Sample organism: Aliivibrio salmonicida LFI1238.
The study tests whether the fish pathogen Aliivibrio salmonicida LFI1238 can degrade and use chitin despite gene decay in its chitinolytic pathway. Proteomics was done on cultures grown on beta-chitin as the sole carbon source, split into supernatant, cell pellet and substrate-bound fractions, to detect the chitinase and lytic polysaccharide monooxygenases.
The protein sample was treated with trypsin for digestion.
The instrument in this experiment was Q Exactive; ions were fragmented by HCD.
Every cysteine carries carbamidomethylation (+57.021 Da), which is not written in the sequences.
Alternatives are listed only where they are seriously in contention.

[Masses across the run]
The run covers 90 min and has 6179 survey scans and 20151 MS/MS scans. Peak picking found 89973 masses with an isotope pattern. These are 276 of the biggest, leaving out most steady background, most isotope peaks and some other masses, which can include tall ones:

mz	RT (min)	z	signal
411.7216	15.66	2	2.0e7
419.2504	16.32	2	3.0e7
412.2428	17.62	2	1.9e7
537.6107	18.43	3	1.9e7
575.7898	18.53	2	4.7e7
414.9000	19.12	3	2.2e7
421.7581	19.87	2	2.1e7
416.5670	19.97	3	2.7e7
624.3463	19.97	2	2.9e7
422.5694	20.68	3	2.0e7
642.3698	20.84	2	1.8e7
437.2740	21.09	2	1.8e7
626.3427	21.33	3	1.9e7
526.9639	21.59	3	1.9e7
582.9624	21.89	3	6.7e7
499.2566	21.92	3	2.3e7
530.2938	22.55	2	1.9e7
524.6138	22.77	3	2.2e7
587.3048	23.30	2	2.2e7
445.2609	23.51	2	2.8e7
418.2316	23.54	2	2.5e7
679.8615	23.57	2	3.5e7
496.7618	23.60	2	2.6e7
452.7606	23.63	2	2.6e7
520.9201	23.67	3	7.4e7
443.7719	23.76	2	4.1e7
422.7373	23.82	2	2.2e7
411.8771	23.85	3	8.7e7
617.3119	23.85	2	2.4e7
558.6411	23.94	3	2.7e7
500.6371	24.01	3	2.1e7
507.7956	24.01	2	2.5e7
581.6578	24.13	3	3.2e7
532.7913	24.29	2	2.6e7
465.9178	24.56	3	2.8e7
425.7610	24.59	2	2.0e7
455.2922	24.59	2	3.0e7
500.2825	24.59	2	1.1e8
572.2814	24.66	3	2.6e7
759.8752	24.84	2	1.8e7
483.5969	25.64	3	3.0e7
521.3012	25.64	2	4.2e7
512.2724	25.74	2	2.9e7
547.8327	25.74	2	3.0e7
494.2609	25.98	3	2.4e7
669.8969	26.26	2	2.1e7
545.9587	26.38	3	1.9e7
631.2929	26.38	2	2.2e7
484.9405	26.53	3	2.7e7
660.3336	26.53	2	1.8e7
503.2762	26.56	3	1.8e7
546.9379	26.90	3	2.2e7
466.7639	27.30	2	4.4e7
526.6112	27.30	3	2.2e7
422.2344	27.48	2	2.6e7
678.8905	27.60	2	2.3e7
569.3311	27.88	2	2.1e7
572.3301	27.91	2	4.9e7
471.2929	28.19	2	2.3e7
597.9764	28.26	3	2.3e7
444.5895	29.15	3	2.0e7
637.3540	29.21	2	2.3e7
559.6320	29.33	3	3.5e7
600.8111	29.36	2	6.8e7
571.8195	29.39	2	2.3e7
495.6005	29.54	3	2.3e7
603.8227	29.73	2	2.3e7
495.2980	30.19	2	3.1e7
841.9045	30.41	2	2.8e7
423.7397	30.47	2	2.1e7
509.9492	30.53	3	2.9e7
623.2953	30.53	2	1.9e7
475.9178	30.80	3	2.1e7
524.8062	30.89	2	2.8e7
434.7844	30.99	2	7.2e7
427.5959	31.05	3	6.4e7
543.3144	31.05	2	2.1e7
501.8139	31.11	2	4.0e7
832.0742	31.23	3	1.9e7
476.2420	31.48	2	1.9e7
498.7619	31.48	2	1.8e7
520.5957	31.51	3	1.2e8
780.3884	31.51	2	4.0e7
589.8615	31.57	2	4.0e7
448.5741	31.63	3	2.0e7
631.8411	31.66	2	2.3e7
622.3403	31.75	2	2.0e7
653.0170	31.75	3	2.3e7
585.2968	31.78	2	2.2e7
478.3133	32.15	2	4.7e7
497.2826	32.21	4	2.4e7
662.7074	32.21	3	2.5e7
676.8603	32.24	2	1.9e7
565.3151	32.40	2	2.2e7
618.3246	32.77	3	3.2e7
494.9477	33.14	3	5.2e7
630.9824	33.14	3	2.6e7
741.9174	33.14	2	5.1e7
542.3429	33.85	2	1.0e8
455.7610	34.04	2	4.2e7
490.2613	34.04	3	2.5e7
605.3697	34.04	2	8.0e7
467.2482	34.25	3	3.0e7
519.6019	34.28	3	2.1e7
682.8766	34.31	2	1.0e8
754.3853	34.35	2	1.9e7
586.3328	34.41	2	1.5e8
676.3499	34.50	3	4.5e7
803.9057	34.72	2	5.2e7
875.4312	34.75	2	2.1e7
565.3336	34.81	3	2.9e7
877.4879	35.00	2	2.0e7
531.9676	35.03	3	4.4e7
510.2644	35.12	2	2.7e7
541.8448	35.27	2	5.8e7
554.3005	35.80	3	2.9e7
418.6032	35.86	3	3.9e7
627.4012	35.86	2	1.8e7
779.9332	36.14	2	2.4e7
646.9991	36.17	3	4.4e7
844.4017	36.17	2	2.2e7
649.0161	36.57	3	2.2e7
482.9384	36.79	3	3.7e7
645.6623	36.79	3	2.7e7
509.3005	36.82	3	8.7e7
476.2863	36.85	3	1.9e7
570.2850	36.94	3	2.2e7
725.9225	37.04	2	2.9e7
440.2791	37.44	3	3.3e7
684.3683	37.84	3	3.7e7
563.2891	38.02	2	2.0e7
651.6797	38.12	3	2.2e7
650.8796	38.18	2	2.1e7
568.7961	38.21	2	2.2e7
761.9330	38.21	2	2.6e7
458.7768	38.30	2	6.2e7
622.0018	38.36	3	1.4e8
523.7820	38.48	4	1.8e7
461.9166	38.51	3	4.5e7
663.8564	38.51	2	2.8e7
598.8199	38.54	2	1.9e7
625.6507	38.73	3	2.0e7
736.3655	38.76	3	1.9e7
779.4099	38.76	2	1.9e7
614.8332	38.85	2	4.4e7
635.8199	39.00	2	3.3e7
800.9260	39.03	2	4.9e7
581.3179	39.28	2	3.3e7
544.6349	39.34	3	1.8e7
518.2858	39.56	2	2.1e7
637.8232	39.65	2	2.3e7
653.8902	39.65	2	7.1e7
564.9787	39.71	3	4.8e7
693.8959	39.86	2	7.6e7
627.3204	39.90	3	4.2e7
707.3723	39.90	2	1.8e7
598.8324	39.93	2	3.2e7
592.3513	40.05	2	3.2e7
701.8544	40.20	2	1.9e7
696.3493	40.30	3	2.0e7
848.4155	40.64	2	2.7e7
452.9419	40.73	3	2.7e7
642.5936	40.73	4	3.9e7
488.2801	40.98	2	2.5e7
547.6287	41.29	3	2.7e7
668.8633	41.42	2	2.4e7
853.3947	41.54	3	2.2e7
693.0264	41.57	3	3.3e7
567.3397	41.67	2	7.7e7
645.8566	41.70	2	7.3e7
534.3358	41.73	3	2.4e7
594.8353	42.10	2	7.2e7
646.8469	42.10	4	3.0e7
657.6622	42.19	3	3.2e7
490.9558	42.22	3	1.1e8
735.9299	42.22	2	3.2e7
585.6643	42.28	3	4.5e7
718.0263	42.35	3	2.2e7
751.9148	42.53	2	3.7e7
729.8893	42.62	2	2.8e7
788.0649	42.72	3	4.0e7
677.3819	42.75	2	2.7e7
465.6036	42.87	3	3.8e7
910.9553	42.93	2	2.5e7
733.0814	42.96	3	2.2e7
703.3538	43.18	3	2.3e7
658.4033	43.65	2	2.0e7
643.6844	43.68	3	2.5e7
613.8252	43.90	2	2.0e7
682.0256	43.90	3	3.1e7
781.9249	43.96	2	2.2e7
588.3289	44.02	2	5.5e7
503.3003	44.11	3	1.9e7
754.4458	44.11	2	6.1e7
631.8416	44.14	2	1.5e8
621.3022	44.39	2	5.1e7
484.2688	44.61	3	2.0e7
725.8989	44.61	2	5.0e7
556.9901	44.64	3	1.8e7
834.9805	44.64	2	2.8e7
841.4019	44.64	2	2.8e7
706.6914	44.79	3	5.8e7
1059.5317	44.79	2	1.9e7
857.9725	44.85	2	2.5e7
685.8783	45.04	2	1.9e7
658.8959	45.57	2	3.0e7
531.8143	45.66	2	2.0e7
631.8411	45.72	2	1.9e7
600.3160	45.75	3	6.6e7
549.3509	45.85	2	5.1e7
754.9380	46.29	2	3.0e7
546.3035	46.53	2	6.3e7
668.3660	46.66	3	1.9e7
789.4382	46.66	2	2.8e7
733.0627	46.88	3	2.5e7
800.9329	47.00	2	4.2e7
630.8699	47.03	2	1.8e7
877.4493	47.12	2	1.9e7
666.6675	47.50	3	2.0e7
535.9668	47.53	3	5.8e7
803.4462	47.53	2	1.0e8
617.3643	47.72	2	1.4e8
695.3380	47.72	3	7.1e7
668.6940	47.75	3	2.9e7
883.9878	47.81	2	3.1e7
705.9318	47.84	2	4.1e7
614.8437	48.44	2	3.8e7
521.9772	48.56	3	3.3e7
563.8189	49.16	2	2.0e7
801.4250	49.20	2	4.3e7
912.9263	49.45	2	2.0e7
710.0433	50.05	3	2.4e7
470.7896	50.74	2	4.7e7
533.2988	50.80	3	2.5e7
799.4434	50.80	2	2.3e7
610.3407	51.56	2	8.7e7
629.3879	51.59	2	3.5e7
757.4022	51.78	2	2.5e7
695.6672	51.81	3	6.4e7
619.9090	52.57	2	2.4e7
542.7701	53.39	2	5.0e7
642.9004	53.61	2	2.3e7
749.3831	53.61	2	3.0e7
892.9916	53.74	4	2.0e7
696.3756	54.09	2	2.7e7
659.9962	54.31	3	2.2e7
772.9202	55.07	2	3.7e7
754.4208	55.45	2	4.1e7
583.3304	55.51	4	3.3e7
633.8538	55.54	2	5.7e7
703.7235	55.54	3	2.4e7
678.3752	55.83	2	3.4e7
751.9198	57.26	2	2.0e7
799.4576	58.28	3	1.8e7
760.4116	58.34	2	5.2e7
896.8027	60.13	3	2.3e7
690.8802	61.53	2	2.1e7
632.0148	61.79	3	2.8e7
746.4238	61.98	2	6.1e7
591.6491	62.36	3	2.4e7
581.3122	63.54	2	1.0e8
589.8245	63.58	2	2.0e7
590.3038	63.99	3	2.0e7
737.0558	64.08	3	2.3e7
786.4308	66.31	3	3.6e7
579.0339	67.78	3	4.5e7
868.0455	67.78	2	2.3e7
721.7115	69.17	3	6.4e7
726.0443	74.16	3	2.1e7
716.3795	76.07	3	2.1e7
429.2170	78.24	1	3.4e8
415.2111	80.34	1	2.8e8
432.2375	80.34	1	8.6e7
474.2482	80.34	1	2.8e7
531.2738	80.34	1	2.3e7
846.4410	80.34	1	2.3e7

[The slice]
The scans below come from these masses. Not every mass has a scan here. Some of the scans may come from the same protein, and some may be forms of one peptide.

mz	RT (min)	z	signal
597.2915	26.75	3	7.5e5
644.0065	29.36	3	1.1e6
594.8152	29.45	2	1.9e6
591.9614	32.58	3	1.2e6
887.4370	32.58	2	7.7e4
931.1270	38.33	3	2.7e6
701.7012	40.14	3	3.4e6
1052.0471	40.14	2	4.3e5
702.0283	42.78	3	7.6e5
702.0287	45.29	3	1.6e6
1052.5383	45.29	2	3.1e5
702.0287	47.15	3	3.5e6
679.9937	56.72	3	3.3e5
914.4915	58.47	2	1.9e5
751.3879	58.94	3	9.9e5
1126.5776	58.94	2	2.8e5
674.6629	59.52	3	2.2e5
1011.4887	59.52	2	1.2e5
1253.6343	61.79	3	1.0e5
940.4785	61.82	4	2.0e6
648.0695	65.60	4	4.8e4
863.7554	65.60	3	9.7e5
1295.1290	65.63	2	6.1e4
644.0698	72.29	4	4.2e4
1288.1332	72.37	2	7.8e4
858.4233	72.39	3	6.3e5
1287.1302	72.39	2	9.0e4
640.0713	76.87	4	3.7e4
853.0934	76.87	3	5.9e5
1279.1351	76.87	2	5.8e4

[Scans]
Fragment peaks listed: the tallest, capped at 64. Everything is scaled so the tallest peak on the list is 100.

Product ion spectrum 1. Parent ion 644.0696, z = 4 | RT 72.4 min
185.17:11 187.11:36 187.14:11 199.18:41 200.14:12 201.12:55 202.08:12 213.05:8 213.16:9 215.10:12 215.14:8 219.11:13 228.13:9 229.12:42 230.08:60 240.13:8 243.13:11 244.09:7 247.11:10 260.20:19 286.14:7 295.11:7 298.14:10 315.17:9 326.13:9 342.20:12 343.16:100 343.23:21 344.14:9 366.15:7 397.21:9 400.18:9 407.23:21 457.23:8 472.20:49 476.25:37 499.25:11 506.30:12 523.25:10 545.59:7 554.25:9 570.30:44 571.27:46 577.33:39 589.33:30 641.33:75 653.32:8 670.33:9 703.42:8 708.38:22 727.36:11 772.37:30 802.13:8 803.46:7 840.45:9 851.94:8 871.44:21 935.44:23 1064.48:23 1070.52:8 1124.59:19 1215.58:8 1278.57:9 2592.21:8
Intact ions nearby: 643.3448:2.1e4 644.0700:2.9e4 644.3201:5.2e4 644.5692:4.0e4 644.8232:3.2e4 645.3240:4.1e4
Sequence: NDIEVVGINDLIDVEYMAYM[Oxidation]LK (confidence 0.99)
Marked peaks: 343.16: b3, 641.33: y5, 230.08: b2, 201.12: internal-DI-CO, 472.20: b4, 571.27: b5, 570.30: y4, 229.12: internal-DI, 577.33: y5-CH4SO, 187.11: internal-DV-CO, 772.37: y6, 935.44: y7, 1064.48: y8, 708.38: y6-CH4SO, 343.23: y3-CH4SO, 407.23: y3, 871.44: y7-CH4SO, 260.20: y2, 342.20: internal-IEV, 215.10: internal-DV, 506.30: y4-CH4SO, 202.08: a2, 200.14: internal-IN-CO, 727.36: b7, 243.13: internal-IE, 1278.57: y10, 315.17: a3, 326.13: b3-NH3, 400.18: internal-GIND, 840.45: b8, 344.14: internal-DVE, 670.33: b6, 228.13: internal-IN, 554.25: b5-NH3, 215.14: internal-IE-CO, 213.05: b2-NH3, 653.32: b6-NH3, 457.23: internal-DIEV, 295.11: internal-YM, 366.15: internal-YMA

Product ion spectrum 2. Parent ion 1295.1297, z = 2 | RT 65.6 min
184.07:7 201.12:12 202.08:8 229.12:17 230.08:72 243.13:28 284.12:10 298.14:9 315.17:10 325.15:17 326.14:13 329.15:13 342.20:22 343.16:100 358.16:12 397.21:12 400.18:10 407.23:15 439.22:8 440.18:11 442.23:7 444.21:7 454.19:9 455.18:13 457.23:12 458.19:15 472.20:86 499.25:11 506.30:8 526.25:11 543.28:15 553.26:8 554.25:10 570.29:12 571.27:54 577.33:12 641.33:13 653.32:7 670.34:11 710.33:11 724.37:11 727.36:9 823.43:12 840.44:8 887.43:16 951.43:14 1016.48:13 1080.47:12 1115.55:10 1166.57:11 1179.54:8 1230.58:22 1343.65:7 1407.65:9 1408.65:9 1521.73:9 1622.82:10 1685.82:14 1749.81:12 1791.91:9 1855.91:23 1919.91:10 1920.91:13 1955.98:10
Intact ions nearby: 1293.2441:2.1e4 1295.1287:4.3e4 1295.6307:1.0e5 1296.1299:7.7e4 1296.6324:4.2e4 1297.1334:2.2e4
Relative to scan 1, the neutral mass is about 16.00 Da heavier. Recurring here: scan 1's b4, b5, b6, b7, b8, y3, y4 and y5. Moved by the same mass: scan 1's y7 to 951.43, y8 to 1080.47.
Sequence: NDIEVVGINDLIDVEYM[Oxidation]AYM[Oxidation]LK (confidence 0.99)
Marked peaks: 343.16: b3, 472.20: b4, 230.08: b2, 571.27: b5, 243.13: internal-IE, 1855.91: y16-CH4SO, 1230.58: y10-CH4SO, 342.20: internal-IEV, 325.15: b3-H2O, 229.12: internal-DI, 887.43: y7-CH4SO, 407.23: y3, 543.28: a5, 951.43: y7, 1685.82: y14-CH4SO, 455.18: b4-NH3, 1920.91: y16+i, 641.33: y5, 326.14: b3-NH3, 1016.48: y8-CH4SO, 358.16: internal-DIE, 570.29: y4, 577.33: y5-CH4SO, 201.12: internal-DI-CO, 1749.81: y14, 1080.47: y8, 457.23: internal-DIEV, 670.34: b6, 710.33: b7-NH3, 724.37: y6-CH4SO, 315.17: a3, 400.18: internal-GIND, 1919.91: y16, 1115.55: y19-NH3²⁺, 554.25: b5-NH3, 727.36: b7, 1408.65: y11+i, 1407.65: y11, 454.19: b4-H2O, 840.44: b8, 553.26: b5-H2O, 1179.54: y9, 506.30: y4-CH4SO, 202.08: a2, 1343.65: y11-CH4SO, 653.32: b6-NH3, 444.21: a4

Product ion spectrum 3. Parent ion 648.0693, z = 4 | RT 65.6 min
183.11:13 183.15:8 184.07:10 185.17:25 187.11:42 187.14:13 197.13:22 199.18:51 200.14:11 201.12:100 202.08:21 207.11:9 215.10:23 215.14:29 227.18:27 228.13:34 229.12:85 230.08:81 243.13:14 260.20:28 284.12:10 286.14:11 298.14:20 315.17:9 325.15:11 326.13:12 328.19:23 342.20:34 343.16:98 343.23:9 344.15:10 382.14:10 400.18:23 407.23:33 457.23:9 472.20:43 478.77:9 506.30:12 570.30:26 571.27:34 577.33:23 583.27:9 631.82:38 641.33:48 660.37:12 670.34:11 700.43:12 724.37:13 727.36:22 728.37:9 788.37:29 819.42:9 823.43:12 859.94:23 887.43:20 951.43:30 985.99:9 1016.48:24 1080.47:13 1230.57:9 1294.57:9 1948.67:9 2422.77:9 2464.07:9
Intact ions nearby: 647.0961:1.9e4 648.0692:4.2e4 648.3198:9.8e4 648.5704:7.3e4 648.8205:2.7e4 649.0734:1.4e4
Same neutral mass as scan 2, at another charge and at about the same time. Shared peaks include that scan's b5, b6, b7, y3, y4, y5, y7 and y8.
Sequence: NDIEVVGINDLIDVEYM[Oxidation]AYM[Oxidation]LK (confidence 0.99)
Marked peaks: 343.16: b3, 230.08: b2, 641.33: y5, 472.20: b4, 342.20: internal-IEV, 571.27: b5, 407.23: y3, 951.43: y7, 788.37: y6, 260.20: y2, 570.30: y4, 1016.48: y8-CH4SO, 577.33: y5-CH4SO, 400.18: internal-GIND, 328.19: internal-EVV, 727.36: b7, 202.08: a2, 887.43: y7-CH4SO, 1080.47: y8, 724.37: y6-CH4SO, 326.13: b3-NH3, 506.30: y4-CH4SO, 670.34: b6, 325.15: b3-H2O, 382.14: internal-YM[Oxidation]A, 344.15: internal-DVE, 1294.57: y10, 315.17: a3, 343.23: y3-CH4SO, 1230.57: y10-CH4SO, 457.23: internal-DIEV

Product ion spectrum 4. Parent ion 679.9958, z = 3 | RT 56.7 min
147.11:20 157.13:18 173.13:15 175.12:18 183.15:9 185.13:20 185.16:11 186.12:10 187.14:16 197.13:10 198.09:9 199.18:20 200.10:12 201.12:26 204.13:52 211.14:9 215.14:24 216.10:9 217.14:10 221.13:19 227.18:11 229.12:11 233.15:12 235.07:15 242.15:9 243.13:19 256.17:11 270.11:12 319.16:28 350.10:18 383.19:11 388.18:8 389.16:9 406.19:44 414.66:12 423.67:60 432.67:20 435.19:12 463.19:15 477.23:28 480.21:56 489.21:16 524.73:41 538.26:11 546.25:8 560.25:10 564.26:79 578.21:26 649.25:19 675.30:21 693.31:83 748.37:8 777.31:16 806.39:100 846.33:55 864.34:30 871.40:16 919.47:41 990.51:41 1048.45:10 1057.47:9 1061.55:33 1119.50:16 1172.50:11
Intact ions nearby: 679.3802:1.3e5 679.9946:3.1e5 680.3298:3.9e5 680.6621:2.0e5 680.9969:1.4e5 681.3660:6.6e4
Sequence: M[Oxidation]SDIDAQSLAAIIESASDGK (confidence 0.99)
Marked peaks: 806.39: y8, 693.31: y7, 564.26: y6, 846.33: b8-H2O, 204.13: y2, 406.19: y4, 990.51: y10, 919.47: y9, 1061.55: y11, 864.34: b8, 477.23: y5, 319.16: y3, 578.21: b5, 201.12: internal-SL, 215.14: internal-IE-CO, 675.30: y7-H2O, 199.18: internal-II-CO, 147.11: y1, 185.13: internal-LA, 243.13: internal-IE, 649.25: b6, 157.13: internal-LA-CO, 350.10: b3, 777.31: b7, 1119.50: b11, 463.19: b4, 235.07: b2, 173.13: internal-SL-CO, 435.19: a4, 200.10: internal-AQ, 227.18: internal-II, 229.12: internal-DI, 256.17: internal-LAA, 186.12: y2-H2O, 1048.45: b10, 198.09: internal-QS-H2O, 216.10: internal-QS, 546.25: y6-H2O, 388.18: y4-H2O

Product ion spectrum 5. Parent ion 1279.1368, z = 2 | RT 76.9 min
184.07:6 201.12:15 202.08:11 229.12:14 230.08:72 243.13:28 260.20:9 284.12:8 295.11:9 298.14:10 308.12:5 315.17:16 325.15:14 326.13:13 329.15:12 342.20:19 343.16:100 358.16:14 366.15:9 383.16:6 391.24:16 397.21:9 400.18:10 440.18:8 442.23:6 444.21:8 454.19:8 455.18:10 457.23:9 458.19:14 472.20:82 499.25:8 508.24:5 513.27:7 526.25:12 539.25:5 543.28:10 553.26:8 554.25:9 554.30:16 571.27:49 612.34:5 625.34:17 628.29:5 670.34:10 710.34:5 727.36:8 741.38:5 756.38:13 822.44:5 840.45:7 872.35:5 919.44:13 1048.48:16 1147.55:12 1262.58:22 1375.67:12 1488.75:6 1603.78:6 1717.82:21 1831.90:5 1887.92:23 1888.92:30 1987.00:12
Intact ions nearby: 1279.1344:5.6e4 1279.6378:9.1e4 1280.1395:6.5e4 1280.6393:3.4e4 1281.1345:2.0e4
Against scan 1, this peptide measures about 15.99 Da lighter. Shared peaks include that scan's b2, b3, b4, b5, b6, b7, b8 and y2. Shifted by that mass: scan 1's y3 to 391.24, y4 to 554.30, y5 to 625.34, y6 to 756.38, y7 to 919.44.
Sequence: NDIEVVGINDLIDVEYMAYMLK (confidence 0.99)
Marked peaks: 343.16: b3, 472.20: b4, 230.08: b2, 571.27: b5, 1888.92: y16+i, 243.13: internal-IE, 1887.92: y16, 1262.58: y10, 1717.82: y14, 342.20: internal-IEV, 625.34: y5, 554.30: y4, 315.17: a3, 391.24: y3, 1048.48: y8, 201.12: internal-DI-CO, 358.16: internal-DIE, 229.12: internal-DI, 325.15: b3-H2O, 326.13: b3-NH3, 919.44: y7, 756.38: y6, 1147.55: y9, 1375.67: y11, 1987.00: y17, 202.08: a2, 455.18: b4-NH3, 543.28: a5, 400.18: internal-GIND, 670.34: b6, 554.25: b5-NH3, 366.15: internal-YMA, 260.20: y2, 457.23: internal-DIEV, 295.11: internal-YM, 444.21: a4, 727.36: b7, 454.19: b4-H2O, 553.26: b5-H2O, 840.45: b8, 1488.75: y12, 1603.78: y13, 710.34: b7-NH3, 822.44: b8-H2O

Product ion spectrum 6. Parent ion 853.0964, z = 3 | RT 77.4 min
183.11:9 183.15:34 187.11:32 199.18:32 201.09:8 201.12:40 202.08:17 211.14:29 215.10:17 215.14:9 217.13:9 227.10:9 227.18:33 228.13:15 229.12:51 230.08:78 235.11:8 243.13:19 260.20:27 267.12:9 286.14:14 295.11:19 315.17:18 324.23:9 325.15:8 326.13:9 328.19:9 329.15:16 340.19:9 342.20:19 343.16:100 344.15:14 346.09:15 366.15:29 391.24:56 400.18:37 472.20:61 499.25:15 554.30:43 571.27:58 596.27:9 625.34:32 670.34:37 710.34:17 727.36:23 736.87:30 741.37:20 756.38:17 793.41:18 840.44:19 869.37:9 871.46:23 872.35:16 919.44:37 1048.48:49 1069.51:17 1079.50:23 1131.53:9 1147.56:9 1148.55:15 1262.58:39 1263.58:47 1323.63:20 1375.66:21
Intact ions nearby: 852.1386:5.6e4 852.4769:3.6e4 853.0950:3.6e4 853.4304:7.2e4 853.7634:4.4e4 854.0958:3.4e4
Same neutral mass as scan 5, at another charge. Shared peaks include that scan's y4, y5, y6, y7, y8, y9, y10 and y11.
Sequence: NDIEVVGINDLIDVEYMAYMLK (confidence 0.90)
Marked peaks: 343.16: b3, 230.08: b2, 472.20: b4, 571.27: b5, 391.24: y3, 229.12: internal-DI, 1048.48: y8, 1263.58: y10+i, 554.30: y4, 201.12: internal-DI-CO, 1262.58: y10, 919.44: y7, 400.18: internal-GIND, 670.34: b6, 227.18: internal-LI, 187.11: internal-DV-CO, 199.18: internal-LI-CO, 625.34: y5, 366.15: internal-YMA, 260.20: y2, 727.36: b7, 1375.66: y11, 840.44: b8, 342.20: internal-IEV, 295.11: internal-YM, 243.13: internal-IE, 315.17: a3, 202.08: a2, 710.34: b7-NH3, 1069.51: b10, 756.38: y6, 215.10: internal-DV, 228.13: internal-IN, 344.15: internal-DVE, 326.13: b3-NH3, 1147.56: y9, 215.14: internal-IE-CO, 267.12: internal-YM-CO, 328.19: internal-EVV, 325.15: b3-H2O, 235.11: internal-AY

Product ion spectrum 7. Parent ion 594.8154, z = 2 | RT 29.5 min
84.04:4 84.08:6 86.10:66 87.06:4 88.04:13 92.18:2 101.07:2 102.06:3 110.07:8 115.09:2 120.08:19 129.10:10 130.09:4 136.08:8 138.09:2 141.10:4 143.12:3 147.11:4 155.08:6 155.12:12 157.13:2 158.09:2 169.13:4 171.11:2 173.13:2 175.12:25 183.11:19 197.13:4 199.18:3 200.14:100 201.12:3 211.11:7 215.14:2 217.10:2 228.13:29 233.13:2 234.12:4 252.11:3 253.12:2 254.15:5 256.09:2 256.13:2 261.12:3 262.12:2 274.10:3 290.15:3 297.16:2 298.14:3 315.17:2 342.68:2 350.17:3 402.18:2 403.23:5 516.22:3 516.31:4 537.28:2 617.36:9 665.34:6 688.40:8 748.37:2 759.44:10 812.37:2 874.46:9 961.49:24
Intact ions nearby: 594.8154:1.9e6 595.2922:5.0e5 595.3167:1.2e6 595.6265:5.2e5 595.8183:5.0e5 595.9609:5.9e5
Sequence: NLSDAATIIDR (confidence 0.99)
Marked peaks: 200.14: a2, 86.10: imm. L/I, 228.13: b2, 175.12: y1, 961.49: y9, 183.11: internal-LS-H2O, 88.04: imm. D, 759.44: y7, 874.46: y8, 617.36: y5, 688.40: y6, 211.11: b2-NH3, 403.23: y3, 87.06: a1, 516.31: y4, 197.13: internal-TI-H2O, 201.12: internal-LS, 290.15: y2, 298.14: b3-NH3, 274.10: internal-SDA, 315.17: b3, 215.14: internal-TI, 173.13: internal-LS-CO, 297.16: b3-H2O, 158.09: y1-NH3, 256.09: internal-SDA-H2O

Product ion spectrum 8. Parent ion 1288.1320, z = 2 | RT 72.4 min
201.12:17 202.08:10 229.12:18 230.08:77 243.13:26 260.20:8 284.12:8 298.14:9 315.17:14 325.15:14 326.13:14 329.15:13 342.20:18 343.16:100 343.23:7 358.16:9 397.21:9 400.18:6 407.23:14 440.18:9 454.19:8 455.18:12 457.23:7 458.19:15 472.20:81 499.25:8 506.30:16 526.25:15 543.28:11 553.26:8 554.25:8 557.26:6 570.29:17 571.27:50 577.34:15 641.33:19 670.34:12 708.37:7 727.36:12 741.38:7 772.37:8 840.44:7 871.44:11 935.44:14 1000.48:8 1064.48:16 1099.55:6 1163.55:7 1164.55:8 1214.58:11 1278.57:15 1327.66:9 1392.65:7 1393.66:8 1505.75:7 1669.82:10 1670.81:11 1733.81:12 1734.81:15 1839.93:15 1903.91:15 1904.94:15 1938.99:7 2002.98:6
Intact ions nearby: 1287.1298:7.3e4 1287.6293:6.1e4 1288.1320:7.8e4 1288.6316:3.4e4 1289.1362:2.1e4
Sequence: NDIEVVGINDLIDVEYMAYM[Oxidation]LK isolated at M+2 (confidence 0.99)
Marked peaks: 343.16: b3, 472.20: b4, 230.08: b2, 571.27: b5, 243.13: internal-IE, 641.33: y5, 342.20: internal-IEV, 229.12: internal-DI, 201.12: internal-DI-CO, 570.29: y4, 506.30: y4-CH4SO, 1064.48: y8, 1734.81: y14+i, 1903.91: y16, 1839.93: y16-CH4SO, 1278.57: y10, 577.34: y5-CH4SO, 326.13: b3-NH3, 325.15: b3-H2O, 407.23: y3, 935.44: y7, 315.17: a3, 1733.81: y14, 455.18: b4-NH3, 727.36: b7, 670.34: b6, 871.44: y7-CH4SO, 1670.81: y14-CH4SO+i, 1214.58: y10-CH4SO, 543.28: a5, 202.08: a2, 1669.82: y14-CH4SO, 1327.66: y11-CH4SO, 358.16: internal-DIE, 772.37: y6, 1164.55: y9+i, 260.20: y2, 1000.48: y8-CH4SO, 554.25: b5-NH3, 454.19: b4-H2O, 553.26: b5-H2O, 457.23: internal-DIEV, 343.23: y3-CH4SO, 1163.55: y9, 840.44: b8, 1938.99: y17-CH4SO, 708.37: y6-CH4SO, 400.18: internal-GIND, 2002.98: y17, 1099.55: y9-CH4SO

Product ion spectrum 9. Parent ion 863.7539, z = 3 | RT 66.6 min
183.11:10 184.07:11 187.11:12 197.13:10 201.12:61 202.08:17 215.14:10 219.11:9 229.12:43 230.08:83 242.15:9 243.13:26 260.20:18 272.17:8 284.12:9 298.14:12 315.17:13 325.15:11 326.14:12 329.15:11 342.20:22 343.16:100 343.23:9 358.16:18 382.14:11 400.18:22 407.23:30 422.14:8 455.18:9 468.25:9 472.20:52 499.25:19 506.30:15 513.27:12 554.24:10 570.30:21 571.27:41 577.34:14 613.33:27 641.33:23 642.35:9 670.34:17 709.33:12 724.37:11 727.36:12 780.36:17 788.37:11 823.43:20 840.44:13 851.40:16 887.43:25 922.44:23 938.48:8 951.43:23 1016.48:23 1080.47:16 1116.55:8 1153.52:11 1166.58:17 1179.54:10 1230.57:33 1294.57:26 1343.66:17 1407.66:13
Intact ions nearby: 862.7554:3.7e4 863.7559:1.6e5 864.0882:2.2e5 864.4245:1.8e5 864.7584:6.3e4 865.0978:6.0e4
The same neutral mass as scan 2, in a different charge state. Shared peaks include scan 2's b8, y3, y4, y5, y7, y8, y9 and y11.
Sequence: NDIEVVGINDLIDVEYM[Oxidation]AYM[Oxidation]LK (confidence 0.99)
Marked peaks: 343.16: b3, 230.08: b2, 201.12: internal-DI-CO, 472.20: b4, 229.12: internal-DI, 571.27: b5, 1230.57: y10-CH4SO, 407.23: y3, 243.13: internal-IE, 1294.57: y10, 887.43: y7-CH4SO, 1016.48: y8-CH4SO, 641.33: y5, 951.43: y7, 342.20: internal-IEV, 400.18: internal-GIND, 570.30: y4, 358.16: internal-DIE, 260.20: y2, 1343.66: y11-CH4SO, 670.34: b6, 202.08: a2, 1080.47: y8, 506.30: y4-CH4SO, 577.34: y5-CH4SO, 840.44: b8, 315.17: a3, 1407.66: y11, 727.36: b7, 326.14: b3-NH3, 325.15: b3-H2O, 724.37: y6-CH4SO, 788.37: y6, 382.14: internal-YM[Oxidation]A, 215.14: internal-IE-CO, 554.24: b5-NH3, 1179.54: y9, 642.35: a6, 455.18: b4-NH3, 343.23: y3-CH4SO

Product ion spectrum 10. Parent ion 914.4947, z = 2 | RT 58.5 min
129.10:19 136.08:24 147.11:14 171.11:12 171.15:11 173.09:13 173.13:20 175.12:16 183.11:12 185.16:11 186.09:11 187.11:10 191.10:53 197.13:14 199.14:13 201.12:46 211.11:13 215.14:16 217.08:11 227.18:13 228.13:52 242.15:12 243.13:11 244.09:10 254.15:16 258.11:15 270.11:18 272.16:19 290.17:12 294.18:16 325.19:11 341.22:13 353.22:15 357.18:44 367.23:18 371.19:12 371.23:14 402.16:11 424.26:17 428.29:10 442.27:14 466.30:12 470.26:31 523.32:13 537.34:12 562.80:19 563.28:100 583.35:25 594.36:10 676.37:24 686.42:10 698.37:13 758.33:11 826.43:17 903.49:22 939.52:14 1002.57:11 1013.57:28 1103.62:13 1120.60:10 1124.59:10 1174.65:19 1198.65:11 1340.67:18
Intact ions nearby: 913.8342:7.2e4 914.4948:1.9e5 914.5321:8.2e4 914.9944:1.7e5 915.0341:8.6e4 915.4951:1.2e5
Sequence: VQELLDQLNATDVVVTA (confidence 0.90)
Marked peaks: 191.10: y2, 228.13: b2, 357.18: b3, 470.26: b4, 583.35: b5, 272.16: y3-H2O, 1340.67: b12, 826.43: b7, 939.52: b8, 442.27: a4, 371.23: y4-H2O, 698.37: b6, 211.11: b2-NH3, 173.09: y2-H2O, 371.19: internal-QEL, 290.17: y3, 402.16: internal-NATD, 1124.59: b10
Looks chimeric with: LGLTVAVATVGAVLPGDFK, 2+, precursor 914.54. Ions: 147.11: y1, 171.11: b2, 294.18: y2, 563.28: y5, 676.37: y6, 903.49: y9, 1002.57: y10, 1103.62: y11, 1174.65: y12

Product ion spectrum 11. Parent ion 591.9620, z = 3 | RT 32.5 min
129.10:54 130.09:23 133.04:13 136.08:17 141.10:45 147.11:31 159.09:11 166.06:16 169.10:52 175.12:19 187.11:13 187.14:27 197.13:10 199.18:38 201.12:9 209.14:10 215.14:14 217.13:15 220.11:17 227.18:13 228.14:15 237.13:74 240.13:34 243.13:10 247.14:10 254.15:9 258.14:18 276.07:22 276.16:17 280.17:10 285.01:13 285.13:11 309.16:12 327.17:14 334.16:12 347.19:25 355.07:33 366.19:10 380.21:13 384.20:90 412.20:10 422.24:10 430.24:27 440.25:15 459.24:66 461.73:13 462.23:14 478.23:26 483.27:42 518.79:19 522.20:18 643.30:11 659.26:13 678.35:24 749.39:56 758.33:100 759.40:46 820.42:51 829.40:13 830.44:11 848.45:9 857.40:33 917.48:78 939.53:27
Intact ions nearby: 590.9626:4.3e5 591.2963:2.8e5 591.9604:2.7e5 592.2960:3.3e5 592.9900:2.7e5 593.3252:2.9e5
Sequence: VHFVCDVPAASLMAEK (confidence 0.99)
Marked peaks: 758.33: b6, 384.20: b3, 917.48: y9, 237.13: b2, 459.24: y9²⁺, 749.39: y7, 129.10: y1-H2O, 169.10: internal-PA, 820.42: y8, 141.10: internal-PA-CO, 483.27: b4, 240.13: internal-PAA, 857.40: b7, 147.11: y1, 478.23: y4, 347.19: y3, 678.35: y6, 130.09: y1-NH3, 276.07: internal-CD, 258.14: y2-H2O, 522.20: internal-FVCD, 276.16: y2, 440.25: internal-PAASL, 327.17: internal-PAAS, 829.40: a7, 133.04: imm. C(cam), 643.30: b5, 285.13: internal-HF, 366.19: b3-H2O, 197.13: internal-VP, 247.14: internal-FV, 209.14: a2, 201.12: internal-SL

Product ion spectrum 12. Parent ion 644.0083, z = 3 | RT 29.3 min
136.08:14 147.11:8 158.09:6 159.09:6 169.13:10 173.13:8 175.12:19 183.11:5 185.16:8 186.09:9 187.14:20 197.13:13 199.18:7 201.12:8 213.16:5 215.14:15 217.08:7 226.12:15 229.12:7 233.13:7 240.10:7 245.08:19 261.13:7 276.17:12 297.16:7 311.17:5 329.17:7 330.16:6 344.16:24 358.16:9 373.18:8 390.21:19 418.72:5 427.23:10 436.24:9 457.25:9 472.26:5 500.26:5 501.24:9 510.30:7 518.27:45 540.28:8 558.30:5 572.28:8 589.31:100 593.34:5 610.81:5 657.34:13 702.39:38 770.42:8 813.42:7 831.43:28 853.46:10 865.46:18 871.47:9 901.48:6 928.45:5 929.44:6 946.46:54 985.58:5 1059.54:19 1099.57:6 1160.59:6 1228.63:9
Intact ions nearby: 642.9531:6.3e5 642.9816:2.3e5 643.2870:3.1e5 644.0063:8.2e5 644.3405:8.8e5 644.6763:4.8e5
Sequence: ANKPVM[Oxidation]ITIDELAQNTR (confidence 0.99)
Marked peaks: 589.31: y5, 946.46: y8, 518.27: y4, 702.39: y6, 831.43: y7, 344.16: internal-PVM[Oxidation], 187.14: internal-IT-CO, 390.21: y3, 245.08: internal-DE, 1059.54: y9, 175.12: y1, 215.14: internal-IT, 657.34: b6, 197.13: internal-PV, 276.17: y2, 427.23: b8-H2O²⁺, 853.46: b8-H2O, 169.13: internal-PV-CO, 871.47: b8, 358.16: internal-IDE, 436.24: b8²⁺, 457.25: internal-PVM[Oxidation]I, 186.09: b2, 501.24: y4-NH3, 1228.63: b11, 572.28: y5-NH3, 770.42: b7, 373.18: y3-NH3, 201.12: internal-ID-CO, 229.12: internal-ID, 297.16: b3-NH3, 329.17: b6²⁺, 813.42: y7-H2O, 233.13: internal-M[Oxidation]I-CO, 217.08: internal-DE-CO, 510.30: b5, 261.13: internal-M[Oxidation]I, 330.16: internal-TID, 158.09: a2, 929.44: y8-NH3, 1160.59: y10, 1099.57: b10, 500.26: y4-H2O, 593.34: b6-CH4SO, 928.45: y8-H2O, 472.26: internal-KPVM[Oxidation]

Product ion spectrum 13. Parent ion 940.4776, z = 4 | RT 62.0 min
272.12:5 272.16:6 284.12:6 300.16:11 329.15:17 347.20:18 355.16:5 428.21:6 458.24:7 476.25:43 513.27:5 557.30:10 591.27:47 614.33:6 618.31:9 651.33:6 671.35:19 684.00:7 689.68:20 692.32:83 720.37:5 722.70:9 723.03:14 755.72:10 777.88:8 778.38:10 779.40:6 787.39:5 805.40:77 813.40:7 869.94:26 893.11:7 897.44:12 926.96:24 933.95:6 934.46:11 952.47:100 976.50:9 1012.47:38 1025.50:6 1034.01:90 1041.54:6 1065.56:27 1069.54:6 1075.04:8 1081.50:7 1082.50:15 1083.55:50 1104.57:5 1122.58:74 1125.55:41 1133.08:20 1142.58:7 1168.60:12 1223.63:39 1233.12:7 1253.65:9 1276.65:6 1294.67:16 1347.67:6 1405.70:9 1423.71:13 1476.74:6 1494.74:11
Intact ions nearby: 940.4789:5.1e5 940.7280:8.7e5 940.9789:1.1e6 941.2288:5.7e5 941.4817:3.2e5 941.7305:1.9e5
Sequence: VTAERNPEDLKWDAINVDVVAEATGLFLTDETAR (confidence 0.99)
Marked peaks: 952.47: y8, 1034.01: b18²⁺, 692.32: y6, 805.40: y7, 1122.58: y10, 1083.55: b19²⁺, 591.27: y5, 476.25: y4, 1125.55: b10, 1223.63: y11, 1012.47: b9, 1065.56: y9, 869.94: b15²⁺, 926.96: b16²⁺, 1133.08: b20²⁺, 689.68: b18³⁺, 671.35: b6, 347.20: y3, 329.15: internal-NVD, 1294.67: y12, 723.03: b19³⁺+i, 1423.71: y13, 1168.60: b21²⁺, 897.44: b8, 934.46: y8-H2O, 1494.74: y14, 300.16: internal-DAI, 778.38: b13²⁺+i, 557.30: b5, 755.72: b20³⁺, 722.70: b19³⁺, 1253.65: b11, 976.50: b17²⁺, 1405.70: y13-H2O, 618.31: b16³⁺, 777.88: b13²⁺, 1075.04: b19-NH3²⁺, 1233.12: b22²⁺, 813.40: b14²⁺, 458.24: y4-H2O, 428.21: internal-NVDV, 1347.67: b25²⁺, 779.40: b21³⁺, 1476.74: y14-H2O, 651.33: b17³⁺, 1025.50: b18-NH3²⁺, 272.16: b3, 1276.65: y12-H2O, 1104.57: y10-H2O, 720.37: b12²⁺, 787.39: y7-H2O, 272.12: internal-AEA

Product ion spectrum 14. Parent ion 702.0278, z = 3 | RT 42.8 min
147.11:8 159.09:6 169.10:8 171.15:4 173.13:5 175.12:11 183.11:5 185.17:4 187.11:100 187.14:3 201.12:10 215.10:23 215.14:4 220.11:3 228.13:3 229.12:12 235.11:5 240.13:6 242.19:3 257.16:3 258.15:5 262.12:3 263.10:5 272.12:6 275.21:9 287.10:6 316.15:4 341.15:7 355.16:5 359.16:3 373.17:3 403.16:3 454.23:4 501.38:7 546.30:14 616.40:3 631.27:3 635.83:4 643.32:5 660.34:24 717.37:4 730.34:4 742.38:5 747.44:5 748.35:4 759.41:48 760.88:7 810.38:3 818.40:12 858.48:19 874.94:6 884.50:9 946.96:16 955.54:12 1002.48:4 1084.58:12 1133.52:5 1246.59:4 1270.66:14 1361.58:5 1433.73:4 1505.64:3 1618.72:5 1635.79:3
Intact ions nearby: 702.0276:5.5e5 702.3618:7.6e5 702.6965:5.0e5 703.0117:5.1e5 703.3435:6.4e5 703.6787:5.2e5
Sequence: FN[Deamidated]GTVEVVDGNLVVNGNTVR (confidence 0.85)
Marked peaks: 759.41: y7, 660.34: y6, 858.48: y8, 546.30: y5, 175.12: y1, 287.10: internal-DGN, 272.12: internal-VDG, 240.13: internal-GTV-H2O, 235.11: a2, 263.10: b2, 742.38: y7-NH3, 258.15: internal-GTV, 1133.52: b11, 643.32: y6-NH3, 730.34: b7-H2O, 1246.59: b12, 748.35: b7, 373.17: internal-N[Deamidated]GTV, 257.16: y2-NH3, 631.27: b6-H2O, 403.16: b4-H2O

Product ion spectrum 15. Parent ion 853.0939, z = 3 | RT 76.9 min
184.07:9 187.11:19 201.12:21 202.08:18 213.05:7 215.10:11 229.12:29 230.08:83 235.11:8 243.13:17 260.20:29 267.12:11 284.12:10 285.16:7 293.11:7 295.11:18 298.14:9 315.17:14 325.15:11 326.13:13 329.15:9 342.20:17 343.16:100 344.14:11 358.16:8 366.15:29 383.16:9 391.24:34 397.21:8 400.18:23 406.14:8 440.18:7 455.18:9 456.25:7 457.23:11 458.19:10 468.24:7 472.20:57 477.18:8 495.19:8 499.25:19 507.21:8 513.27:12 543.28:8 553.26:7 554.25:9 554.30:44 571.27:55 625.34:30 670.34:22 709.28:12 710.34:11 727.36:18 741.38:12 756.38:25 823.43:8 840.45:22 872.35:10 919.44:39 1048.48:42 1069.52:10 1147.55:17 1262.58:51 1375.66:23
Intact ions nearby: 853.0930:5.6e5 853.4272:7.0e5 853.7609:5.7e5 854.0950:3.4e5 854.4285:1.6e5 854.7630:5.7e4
The same neutral mass as scan 5, in a different charge state and at about the same time. The peaks in common include that scan's y4, y5, y6, y7, y8, y9, y10 and y11.
Sequence: NDIEVVGINDLIDVEYMAYMLK (confidence 0.99)
Marked peaks: 343.16: b3, 230.08: b2, 472.20: b4, 571.27: b5, 1262.58: y10, 554.30: y4, 1048.48: y8, 919.44: y7, 391.24: y3, 625.34: y5, 229.12: internal-DI, 366.15: internal-YMA, 260.20: y2, 756.38: y6, 1375.66: y11, 400.18: internal-GIND, 670.34: b6, 840.45: b8, 201.12: internal-DI-CO, 187.11: internal-DV-CO, 202.08: a2, 727.36: b7, 295.11: internal-YM, 1147.55: y9, 243.13: internal-IE, 342.20: internal-IEV, 315.17: a3, 326.13: b3-NH3, 344.14: internal-DVE, 267.12: internal-YM-CO, 325.15: b3-H2O, 710.34: b7-NH3, 215.10: internal-DV, 457.23: internal-DIEV, 1069.52: b10, 554.25: b5-NH3, 455.18: b4-NH3, 507.21: internal-DVEY, 358.16: internal-DIE, 543.28: a5, 235.11: internal-AY, 495.19: internal-EYMA, 823.43: b8-NH3, 456.25: internal-INDL, 293.11: internal-EY, 553.26: b5-H2O, 213.05: b2-NH3, 285.16: internal-GIN

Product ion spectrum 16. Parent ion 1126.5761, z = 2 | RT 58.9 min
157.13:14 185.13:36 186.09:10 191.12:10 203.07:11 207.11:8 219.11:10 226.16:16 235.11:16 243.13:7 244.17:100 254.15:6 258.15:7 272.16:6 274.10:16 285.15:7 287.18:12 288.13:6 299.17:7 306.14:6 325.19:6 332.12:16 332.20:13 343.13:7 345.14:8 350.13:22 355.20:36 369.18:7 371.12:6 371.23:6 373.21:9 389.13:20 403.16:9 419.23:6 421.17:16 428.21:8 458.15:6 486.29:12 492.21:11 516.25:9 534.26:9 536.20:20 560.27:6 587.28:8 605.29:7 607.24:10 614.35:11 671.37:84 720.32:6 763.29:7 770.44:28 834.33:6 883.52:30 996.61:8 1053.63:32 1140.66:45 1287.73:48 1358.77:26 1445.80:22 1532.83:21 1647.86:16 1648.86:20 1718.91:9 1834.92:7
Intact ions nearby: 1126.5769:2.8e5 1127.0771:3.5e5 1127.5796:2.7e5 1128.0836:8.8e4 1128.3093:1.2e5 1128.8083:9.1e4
Sequence: IAFSDADSSAFSGLLVGQLEPK (confidence 0.99)
Marked peaks: 244.17: y2, 671.37: y6, 1287.73: y12, 1140.66: y11, 185.13: b2, 355.20: y3-H2O, 1053.63: y10, 883.52: y8, 770.44: y7, 1358.77: y13, 1445.80: y14, 350.13: internal-FSD, 1532.83: y15, 389.13: internal-SDAD, 1648.86: y16+i, 226.16: y2-H2O, 421.17: internal-AFSD, 274.10: internal-SDA, 1647.86: y16, 332.12: internal-FSD-H2O, 235.11: internal-FS, 157.13: a2, 332.20: b3, 486.29: y4, 203.07: internal-SD, 614.35: y5, 186.09: internal-GQ, 191.12: internal-AF-CO, 219.11: internal-AF, 516.25: b5-H2O, 1718.91: y17, 534.26: b5, 373.21: y3, 428.21: internal-GQLE, 996.61: y9, 207.11: internal-FS-CO, 587.28: b6-H2O, 285.15: internal-VGQ, 605.29: b6, 258.15: internal-SGL, 299.17: internal-GQL, 243.13: internal-LE, 720.32: b7, 306.14: internal-AFS, 371.23: internal-SGLL, 419.23: b4, 288.13: internal-AFS-H2O

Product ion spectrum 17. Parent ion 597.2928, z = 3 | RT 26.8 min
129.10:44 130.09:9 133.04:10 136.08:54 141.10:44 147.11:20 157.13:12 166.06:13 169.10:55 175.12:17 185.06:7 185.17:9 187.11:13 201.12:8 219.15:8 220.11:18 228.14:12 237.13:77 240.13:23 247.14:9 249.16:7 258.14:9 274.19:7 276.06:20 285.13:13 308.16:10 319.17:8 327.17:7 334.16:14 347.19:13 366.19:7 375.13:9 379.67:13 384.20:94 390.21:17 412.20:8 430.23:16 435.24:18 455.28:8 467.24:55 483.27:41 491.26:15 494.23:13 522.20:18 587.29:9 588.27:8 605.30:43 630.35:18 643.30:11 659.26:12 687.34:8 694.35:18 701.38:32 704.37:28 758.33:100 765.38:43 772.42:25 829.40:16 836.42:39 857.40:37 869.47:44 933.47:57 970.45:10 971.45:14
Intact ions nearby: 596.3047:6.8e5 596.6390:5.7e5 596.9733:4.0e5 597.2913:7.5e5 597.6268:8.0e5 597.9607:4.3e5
Relative to scan 11, the neutral mass is about 15.99 Da heavier. The peaks in common include scan 11's b2, b3, b4, b5, b6, b7, y1 and y3. Moved by the same mass: scan 11's y4 to 494.23, y6 to 694.35, y7 to 765.38, y8 to 836.42, y9 to 933.47.
Sequence: VHFVCDVPAASLM[Oxidation]AEK (confidence 0.99)
Marked peaks: 758.33: b6, 384.20: b3, 237.13: b2, 933.47: y9, 169.10: internal-PA, 467.24: y9²⁺, 869.47: y9-CH4SO, 141.10: internal-PA-CO, 129.10: y1-H2O, 765.38: y7, 483.27: b4, 836.42: y8, 857.40: b7, 701.38: y7-CH4SO, 772.42: y8-CH4SO, 240.13: internal-PAA, 276.06: internal-CD, 147.11: y1, 435.24: y9-CH4SO²⁺, 694.35: y6, 522.20: internal-FVCD, 630.35: y6-CH4SO, 829.40: a7, 430.23: y4-CH4SO, 494.23: y4, 347.19: y3, 379.67: b6²⁺, 285.13: internal-HF, 643.30: b5, 133.04: imm. C(cam), 587.29: internal-PAASLM[Oxidation], 258.14: y2-H2O, 130.09: y1-NH3, 375.13: internal-VCD, 247.14: internal-FV, 455.28: a4, 201.12: internal-SL, 219.15: internal-FV-CO, 366.19: b3-H2O, 327.17: internal-PAAS

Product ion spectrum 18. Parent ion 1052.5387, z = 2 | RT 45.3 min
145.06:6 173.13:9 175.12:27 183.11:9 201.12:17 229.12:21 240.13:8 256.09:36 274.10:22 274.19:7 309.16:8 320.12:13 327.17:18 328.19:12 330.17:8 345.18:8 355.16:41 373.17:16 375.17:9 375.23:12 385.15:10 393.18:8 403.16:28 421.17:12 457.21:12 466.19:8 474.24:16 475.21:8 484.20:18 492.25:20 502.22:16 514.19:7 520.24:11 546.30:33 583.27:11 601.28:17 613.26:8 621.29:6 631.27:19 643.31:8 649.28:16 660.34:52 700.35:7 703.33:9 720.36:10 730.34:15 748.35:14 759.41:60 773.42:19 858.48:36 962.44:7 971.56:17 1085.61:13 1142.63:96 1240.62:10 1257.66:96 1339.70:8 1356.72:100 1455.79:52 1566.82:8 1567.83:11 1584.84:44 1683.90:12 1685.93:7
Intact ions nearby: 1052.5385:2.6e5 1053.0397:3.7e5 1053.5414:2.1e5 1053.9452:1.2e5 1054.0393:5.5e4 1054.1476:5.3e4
The same neutral mass as scan 14, at another charge, but 3 min later. Recurring here: scan 14's b7, y1, y5, y6, y7 and y8.
Sequence: FN[Deamidated]GTVEVVDGNLVVNGNTVR (confidence 0.98)
Marked peaks: 1356.72: y13, 1142.63: y11, 1257.66: y12, 759.41: y7, 660.34: y6, 1455.79: y14, 1584.84: y15, 256.09: internal-N[Deamidated]GT-H2O, 858.48: y8, 546.30: y5, 403.16: b4-H2O, 175.12: y1, 274.10: internal-N[Deamidated]GT, 229.12: internal-VE, 492.25: a5, 631.27: b6-H2O, 971.56: y9, 201.12: internal-TV, 649.28: b6, 373.17: internal-N[Deamidated]GTV, 730.34: b7-H2O, 748.35: b7, 320.12: b3, 1085.61: y10, 1683.90: y16, 328.19: internal-VEV, 421.17: b4, 375.23: y3, 520.24: b5, 1567.83: y15-H2O+i, 1240.62: y12-NH3, 720.36: a7, 173.13: internal-TV-CO, 183.11: internal-TV-H2O, 330.17: internal-TVE, 393.18: a4, 1339.70: y13-NH3, 1566.82: y15-H2O, 643.31: y6-NH3, 962.44: b9, 274.19: y2, 621.29: a6

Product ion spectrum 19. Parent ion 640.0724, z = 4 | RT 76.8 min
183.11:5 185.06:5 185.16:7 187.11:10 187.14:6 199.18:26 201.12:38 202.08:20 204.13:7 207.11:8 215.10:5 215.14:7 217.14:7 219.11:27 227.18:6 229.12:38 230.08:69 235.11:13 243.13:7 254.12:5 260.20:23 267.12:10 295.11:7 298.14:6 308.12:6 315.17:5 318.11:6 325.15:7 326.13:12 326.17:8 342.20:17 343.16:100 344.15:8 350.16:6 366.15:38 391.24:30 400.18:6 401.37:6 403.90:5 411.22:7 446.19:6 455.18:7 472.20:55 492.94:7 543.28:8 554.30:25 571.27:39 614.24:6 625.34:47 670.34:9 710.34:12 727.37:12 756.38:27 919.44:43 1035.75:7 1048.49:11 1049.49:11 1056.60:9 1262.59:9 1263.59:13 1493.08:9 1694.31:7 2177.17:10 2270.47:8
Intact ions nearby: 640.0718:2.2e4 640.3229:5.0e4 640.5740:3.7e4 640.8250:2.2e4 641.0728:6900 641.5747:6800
The same neutral mass as scan 15, in a different charge state and at about the same time. The peaks in common include scan 15's y2, y3, y4, y5, y6, y7, y8 and y10.
Sequence: NDIEVVGINDLIDVEYMAYMLK (confidence 0.99)
Marked peaks: 343.16: b3, 230.08: b2, 472.20: b4, 625.34: y5, 919.44: y7, 571.27: b5, 366.15: internal-YMA, 201.12: internal-DI-CO, 229.12: internal-DI, 391.24: y3, 756.38: y6, 199.18: internal-LI-CO, 554.30: y4, 260.20: y2, 202.08: a2, 342.20: internal-IEV, 235.11: internal-AY, 1263.59: y10+i, 710.34: b7-NH3, 727.37: b7, 326.13: b3-NH3, 1049.49: y8+i, 1048.49: y8, 267.12: internal-YM-CO, 187.11: internal-DV-CO, 1262.59: y10, 670.34: b6, 543.28: a5, 344.15: internal-DVE, 207.11: internal-AY-CO, 215.14: internal-IE-CO, 325.15: b3-H2O, 243.13: internal-IE, 295.11: internal-YM, 455.18: b4-NH3, 227.18: internal-LI, 400.18: internal-GIND, 315.17: a3, 215.10: internal-DV

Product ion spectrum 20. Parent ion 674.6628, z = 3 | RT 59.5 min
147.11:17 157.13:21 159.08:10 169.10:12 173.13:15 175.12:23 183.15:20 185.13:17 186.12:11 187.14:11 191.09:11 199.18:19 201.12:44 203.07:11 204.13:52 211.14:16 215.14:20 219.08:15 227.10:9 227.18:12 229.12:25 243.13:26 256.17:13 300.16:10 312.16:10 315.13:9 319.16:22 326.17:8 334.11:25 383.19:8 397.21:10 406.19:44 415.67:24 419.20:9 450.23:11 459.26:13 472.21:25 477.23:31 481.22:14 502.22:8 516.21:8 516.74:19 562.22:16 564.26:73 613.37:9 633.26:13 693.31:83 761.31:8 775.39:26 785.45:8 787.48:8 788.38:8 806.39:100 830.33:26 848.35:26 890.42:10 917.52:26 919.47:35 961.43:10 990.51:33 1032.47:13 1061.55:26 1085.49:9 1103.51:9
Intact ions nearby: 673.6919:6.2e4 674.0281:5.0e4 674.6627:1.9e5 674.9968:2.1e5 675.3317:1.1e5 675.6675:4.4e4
Compared with scan 4, this peptide measures about 16.00 Da lighter. Recurring here: scan 4's y4, y5, y6, y7, y8, y9, y10 and y11. Moved by the same mass: that scan's b2 to 219.08, b3 to 334.11, b5 to 562.22, b6 to 633.26, b7 to 761.31.
Sequence: MSDIDAQSLAAIIESASDGK (confidence 0.99)
Marked peaks: 806.39: y8, 693.31: y7, 564.26: y6, 204.13: y2, 201.12: internal-SL, 406.19: y4, 919.47: y9, 990.51: y10, 477.23: y5, 848.35: b8, 243.13: internal-IE, 830.33: b8-H2O, 1061.55: y11, 334.11: b3, 229.12: internal-DI, 319.16: y3, 157.13: internal-LA-CO, 215.14: internal-IE-CO, 199.18: internal-II-CO, 147.11: y1, 185.13: internal-LA, 562.22: b5, 219.08: b2, 173.13: internal-SL-CO, 1032.47: b10, 633.26: b6, 256.17: internal-LAA, 227.18: internal-II, 191.09: a2, 186.12: y2-H2O, 203.07: internal-SD, 961.43: b9, 159.08: internal-SA, 300.16: internal-IDA, 1103.51: b11, 315.13: internal-DAQ, 1085.49: b11-H2O, 761.31: b7, 788.38: y8-H2O

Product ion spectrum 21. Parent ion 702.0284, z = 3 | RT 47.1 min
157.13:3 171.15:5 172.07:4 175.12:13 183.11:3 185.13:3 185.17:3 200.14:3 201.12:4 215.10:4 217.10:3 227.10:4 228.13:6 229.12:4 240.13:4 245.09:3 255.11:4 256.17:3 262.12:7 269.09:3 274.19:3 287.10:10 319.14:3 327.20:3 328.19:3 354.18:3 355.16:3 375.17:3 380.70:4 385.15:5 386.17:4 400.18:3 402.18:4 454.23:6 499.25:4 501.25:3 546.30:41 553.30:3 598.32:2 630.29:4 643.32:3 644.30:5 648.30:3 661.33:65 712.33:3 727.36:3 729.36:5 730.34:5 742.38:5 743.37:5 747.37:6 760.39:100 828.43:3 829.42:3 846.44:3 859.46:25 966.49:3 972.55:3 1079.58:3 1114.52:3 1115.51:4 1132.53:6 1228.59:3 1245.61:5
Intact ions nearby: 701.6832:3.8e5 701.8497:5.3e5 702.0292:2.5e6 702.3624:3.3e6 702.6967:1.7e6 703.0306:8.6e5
The same neutral mass as scan 18, in a different charge state, but 2 min later. A modification may sit on another residue here, which would move the fragments between the two sites. Shared peaks include scan 18's y1, y2 and y5.
Sequence: FNGTVEVVDGNLVVN[Deamidated]GNTVR (confidence 0.99)
Marked peaks: 760.39: y7, 661.33: y6, 546.30: y5, 859.46: y8, 175.12: y1, 287.10: internal-DGN, 262.12: b2, 1132.53: b11, 228.13: internal-NL, 747.37: b7, 644.30: y6-NH3, 729.36: b7-H2O, 1245.61: b12, 730.34: b7-NH3, 742.38: y7-H2O, 743.37: y7-NH3, 1115.51: b11-NH3, 229.12: internal-VE, 215.10: internal-VD, 172.07: internal-NG, 201.12: internal-TV, 380.70: y7²⁺, 386.17: internal-VDGN, 630.29: b6-H2O, 402.18: b4-H2O, 643.32: y6-H2O, 327.20: internal-NLV, 1114.52: b11-H2O, 245.09: b2-NH3, 846.44: b8, 328.19: internal-VEV, 829.42: b8-NH3, 400.18: internal-DGNL, 274.19: y2, 183.11: internal-TV-H2O, 648.30: b6, 501.25: b5-H2O, 319.14: b3, 828.43: b8-H2O, 200.14: internal-NL-CO, 972.55: y9, 1228.59: b12-NH3

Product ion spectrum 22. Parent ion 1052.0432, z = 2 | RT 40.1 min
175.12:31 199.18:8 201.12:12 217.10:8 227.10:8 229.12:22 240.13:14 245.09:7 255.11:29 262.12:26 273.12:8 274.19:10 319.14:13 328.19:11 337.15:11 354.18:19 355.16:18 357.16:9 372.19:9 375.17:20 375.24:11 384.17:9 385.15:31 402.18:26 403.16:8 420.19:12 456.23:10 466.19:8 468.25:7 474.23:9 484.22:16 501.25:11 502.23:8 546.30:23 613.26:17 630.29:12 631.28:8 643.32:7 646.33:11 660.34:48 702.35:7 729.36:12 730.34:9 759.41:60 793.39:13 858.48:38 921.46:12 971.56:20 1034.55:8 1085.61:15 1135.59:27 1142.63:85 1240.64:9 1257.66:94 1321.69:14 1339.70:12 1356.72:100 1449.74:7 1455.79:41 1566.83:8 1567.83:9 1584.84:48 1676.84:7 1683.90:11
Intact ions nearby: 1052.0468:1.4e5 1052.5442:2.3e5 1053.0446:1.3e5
Compared with scan 14, the neutral mass is about 0.99 Da lighter. Recurring here: scan 14's y1, y5, y6, y7 and y8. Shifted by that mass: that scan's b2 to 262.12.
Sequence: FNGTVEVVDGNLVVNGNTVR (confidence 0.99)
Marked peaks: 1356.72: y13, 1257.66: y12, 1142.63: y11, 759.41: y7, 660.34: y6, 1584.84: y15, 1455.79: y14, 858.48: y8, 175.12: y1, 255.11: internal-NGT-H2O, 402.18: b4-H2O, 262.12: b2, 546.30: y5, 229.12: internal-VE, 971.56: y9, 1085.61: y10, 319.14: b3, 420.19: b4, 729.36: b7-H2O, 630.29: b6-H2O, 1339.70: y13-NH3, 201.12: internal-TV, 328.19: internal-VEV, 375.24: y3, 501.25: b5-H2O, 1683.90: y16, 274.19: y2, 730.34: b7-NH3, 1567.83: y15-H2O+i, 1240.64: y12-NH3, 372.19: internal-NGTV, 273.12: internal-NGT, 403.16: b4-NH3, 502.23: b5-NH3, 1566.83: y15-H2O, 631.28: b6-NH3, 643.32: y6-NH3, 245.09: b2-NH3

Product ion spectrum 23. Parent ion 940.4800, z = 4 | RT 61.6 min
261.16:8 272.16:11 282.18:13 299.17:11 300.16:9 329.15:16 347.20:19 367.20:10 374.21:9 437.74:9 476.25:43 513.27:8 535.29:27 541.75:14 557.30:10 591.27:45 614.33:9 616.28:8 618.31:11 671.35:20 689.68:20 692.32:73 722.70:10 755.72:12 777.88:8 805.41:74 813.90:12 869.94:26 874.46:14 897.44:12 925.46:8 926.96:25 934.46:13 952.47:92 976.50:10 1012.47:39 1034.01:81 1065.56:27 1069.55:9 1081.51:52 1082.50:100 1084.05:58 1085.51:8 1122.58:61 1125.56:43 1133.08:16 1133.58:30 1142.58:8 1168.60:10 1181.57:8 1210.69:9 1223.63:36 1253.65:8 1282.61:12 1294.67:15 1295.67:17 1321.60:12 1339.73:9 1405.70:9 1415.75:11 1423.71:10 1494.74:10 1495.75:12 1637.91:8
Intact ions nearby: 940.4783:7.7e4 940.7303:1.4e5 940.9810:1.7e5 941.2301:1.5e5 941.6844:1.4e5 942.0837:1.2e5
The same precursor as scan 13 and at about the same time. Recurring here: that scan's y7, y8, y9, y10, y11, y12, y13 and y14.
Sequence: VTAERNPEDLKWDAINVDVVAEATGLFLTDETAR (confidence 0.99)
Marked peaks: 952.47: y8, 1034.01: b18²⁺, 805.41: y7, 692.32: y6, 1122.58: y10, 591.27: y5, 476.25: y4, 1125.56: b10, 1012.47: b9, 1223.63: y11, 1133.58: b20²⁺+i, 1065.56: y9, 869.94: b15²⁺, 926.96: b16²⁺, 671.35: b6, 689.68: b18³⁺, 347.20: y3, 1295.67: y12+i, 1133.08: b20²⁺, 329.15: internal-NVD, 1294.67: y12, 934.46: y8-H2O, 897.44: b8, 755.72: b20³⁺, 1495.75: y14+i, 272.16: b3, 299.17: internal-AIN, 618.31: b16³⁺, 976.50: b17²⁺, 722.70: b19³⁺, 1168.60: b21²⁺, 1494.74: y14, 557.30: b5, 1423.71: y13, 300.16: internal-DAI, 1405.70: y13-H2O, 261.16: internal-LF, 1253.65: b11, 777.88: b13²⁺

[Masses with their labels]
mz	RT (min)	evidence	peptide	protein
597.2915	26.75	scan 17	VHFVCDVPAASLM[Oxidation]AEK	PEP-utilising enzyme (B6EN01)
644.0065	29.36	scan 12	ANKPVM[Oxidation]ITIDELAQNTR	PEP-utilising enzyme (B6EN01)
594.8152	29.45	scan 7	NLSDAATIIDR	PEP-utilising enzyme (B6EN01)
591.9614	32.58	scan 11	VHFVCDVPAASLMAEK	PEP-utilising enzyme (B6EN01)
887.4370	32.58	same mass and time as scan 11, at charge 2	VHFVCDVPAASLMAEK	PEP-utilising enzyme (B6EN01)
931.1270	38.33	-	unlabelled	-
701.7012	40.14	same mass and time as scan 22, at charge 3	FNGTVEVVDGNLVVNGNTVR	gap
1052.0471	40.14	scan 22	FNGTVEVVDGNLVVNGNTVR	gap
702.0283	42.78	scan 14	FN[Deamidated]GTVEVVDGNLVVNGNTVR	gap
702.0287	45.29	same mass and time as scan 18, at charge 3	FN[Deamidated]GTVEVVDGNLVVNGNTVR	gap
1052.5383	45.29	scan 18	FN[Deamidated]GTVEVVDGNLVVNGNTVR	gap
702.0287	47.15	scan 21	FNGTVEVVDGNLVVN[Deamidated]GNTVR	gap
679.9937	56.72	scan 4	M[Oxidation]SDIDAQSLAAIIESASDGK	PEP-utilising enzyme (B6EN01)
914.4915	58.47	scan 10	VQELLDQLNATDVVVTA	PEP-utilising enzyme (B6EN01)
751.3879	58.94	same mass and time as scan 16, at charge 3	IAFSDADSSAFSGLLVGQLEPK	PEP-utilising enzyme (B6EN01)
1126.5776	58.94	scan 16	IAFSDADSSAFSGLLVGQLEPK	PEP-utilising enzyme (B6EN01)
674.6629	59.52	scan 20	MSDIDAQSLAAIIESASDGK	PEP-utilising enzyme (B6EN01)
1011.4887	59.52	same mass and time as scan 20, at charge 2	MSDIDAQSLAAIIESASDGK	PEP-utilising enzyme (B6EN01)
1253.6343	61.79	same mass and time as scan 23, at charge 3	VTAERNPEDLKWDAINVDVVAEATGLFLTDETAR	gap
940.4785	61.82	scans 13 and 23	VTAERNPEDLKWDAINVDVVAEATGLFLTDETAR	gap
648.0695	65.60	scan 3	NDIEVVGINDLIDVEYM[Oxidation]AYM[Oxidation]LK	gap
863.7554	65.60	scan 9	NDIEVVGINDLIDVEYM[Oxidation]AYM[Oxidation]LK	gap
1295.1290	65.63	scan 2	NDIEVVGINDLIDVEYM[Oxidation]AYM[Oxidation]LK	gap
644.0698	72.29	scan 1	NDIEVVGINDLIDVEYMAYM[Oxidation]LK	gap
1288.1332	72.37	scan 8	NDIEVVGINDLIDVEYMAYM[Oxidation]LK isolated at M+2	gap
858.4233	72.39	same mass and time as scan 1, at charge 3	NDIEVVGINDLIDVEYMAYM[Oxidation]LK	gap
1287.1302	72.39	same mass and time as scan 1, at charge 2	NDIEVVGINDLIDVEYMAYM[Oxidation]LK	gap
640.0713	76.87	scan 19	NDIEVVGINDLIDVEYMAYMLK	gap
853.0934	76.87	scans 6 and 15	NDIEVVGINDLIDVEYMAYMLK	gap
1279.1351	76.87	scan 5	NDIEVVGINDLIDVEYMAYMLK	gap

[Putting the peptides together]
- Scans 1, 2, 3, 5, 6, 8, 9, 13, 14, 15, 18, 19, 21, 22 and 23: 3 peptides of Glyceraldehyde-3-phosphate dehydrogenase (gap, B6ENP0). These scans cover residues 25-46 and 54-107 of its 330 residues.
- Scans 4, 7, 10, 11, 12, 16, 17 and 20: 6 peptides of PEP-utilising enzyme (VSAL_I1726, B6EN01). These scans cover residues 53-72, 96-117, 167-177, 192-207 and 261-294 of its 294 residues.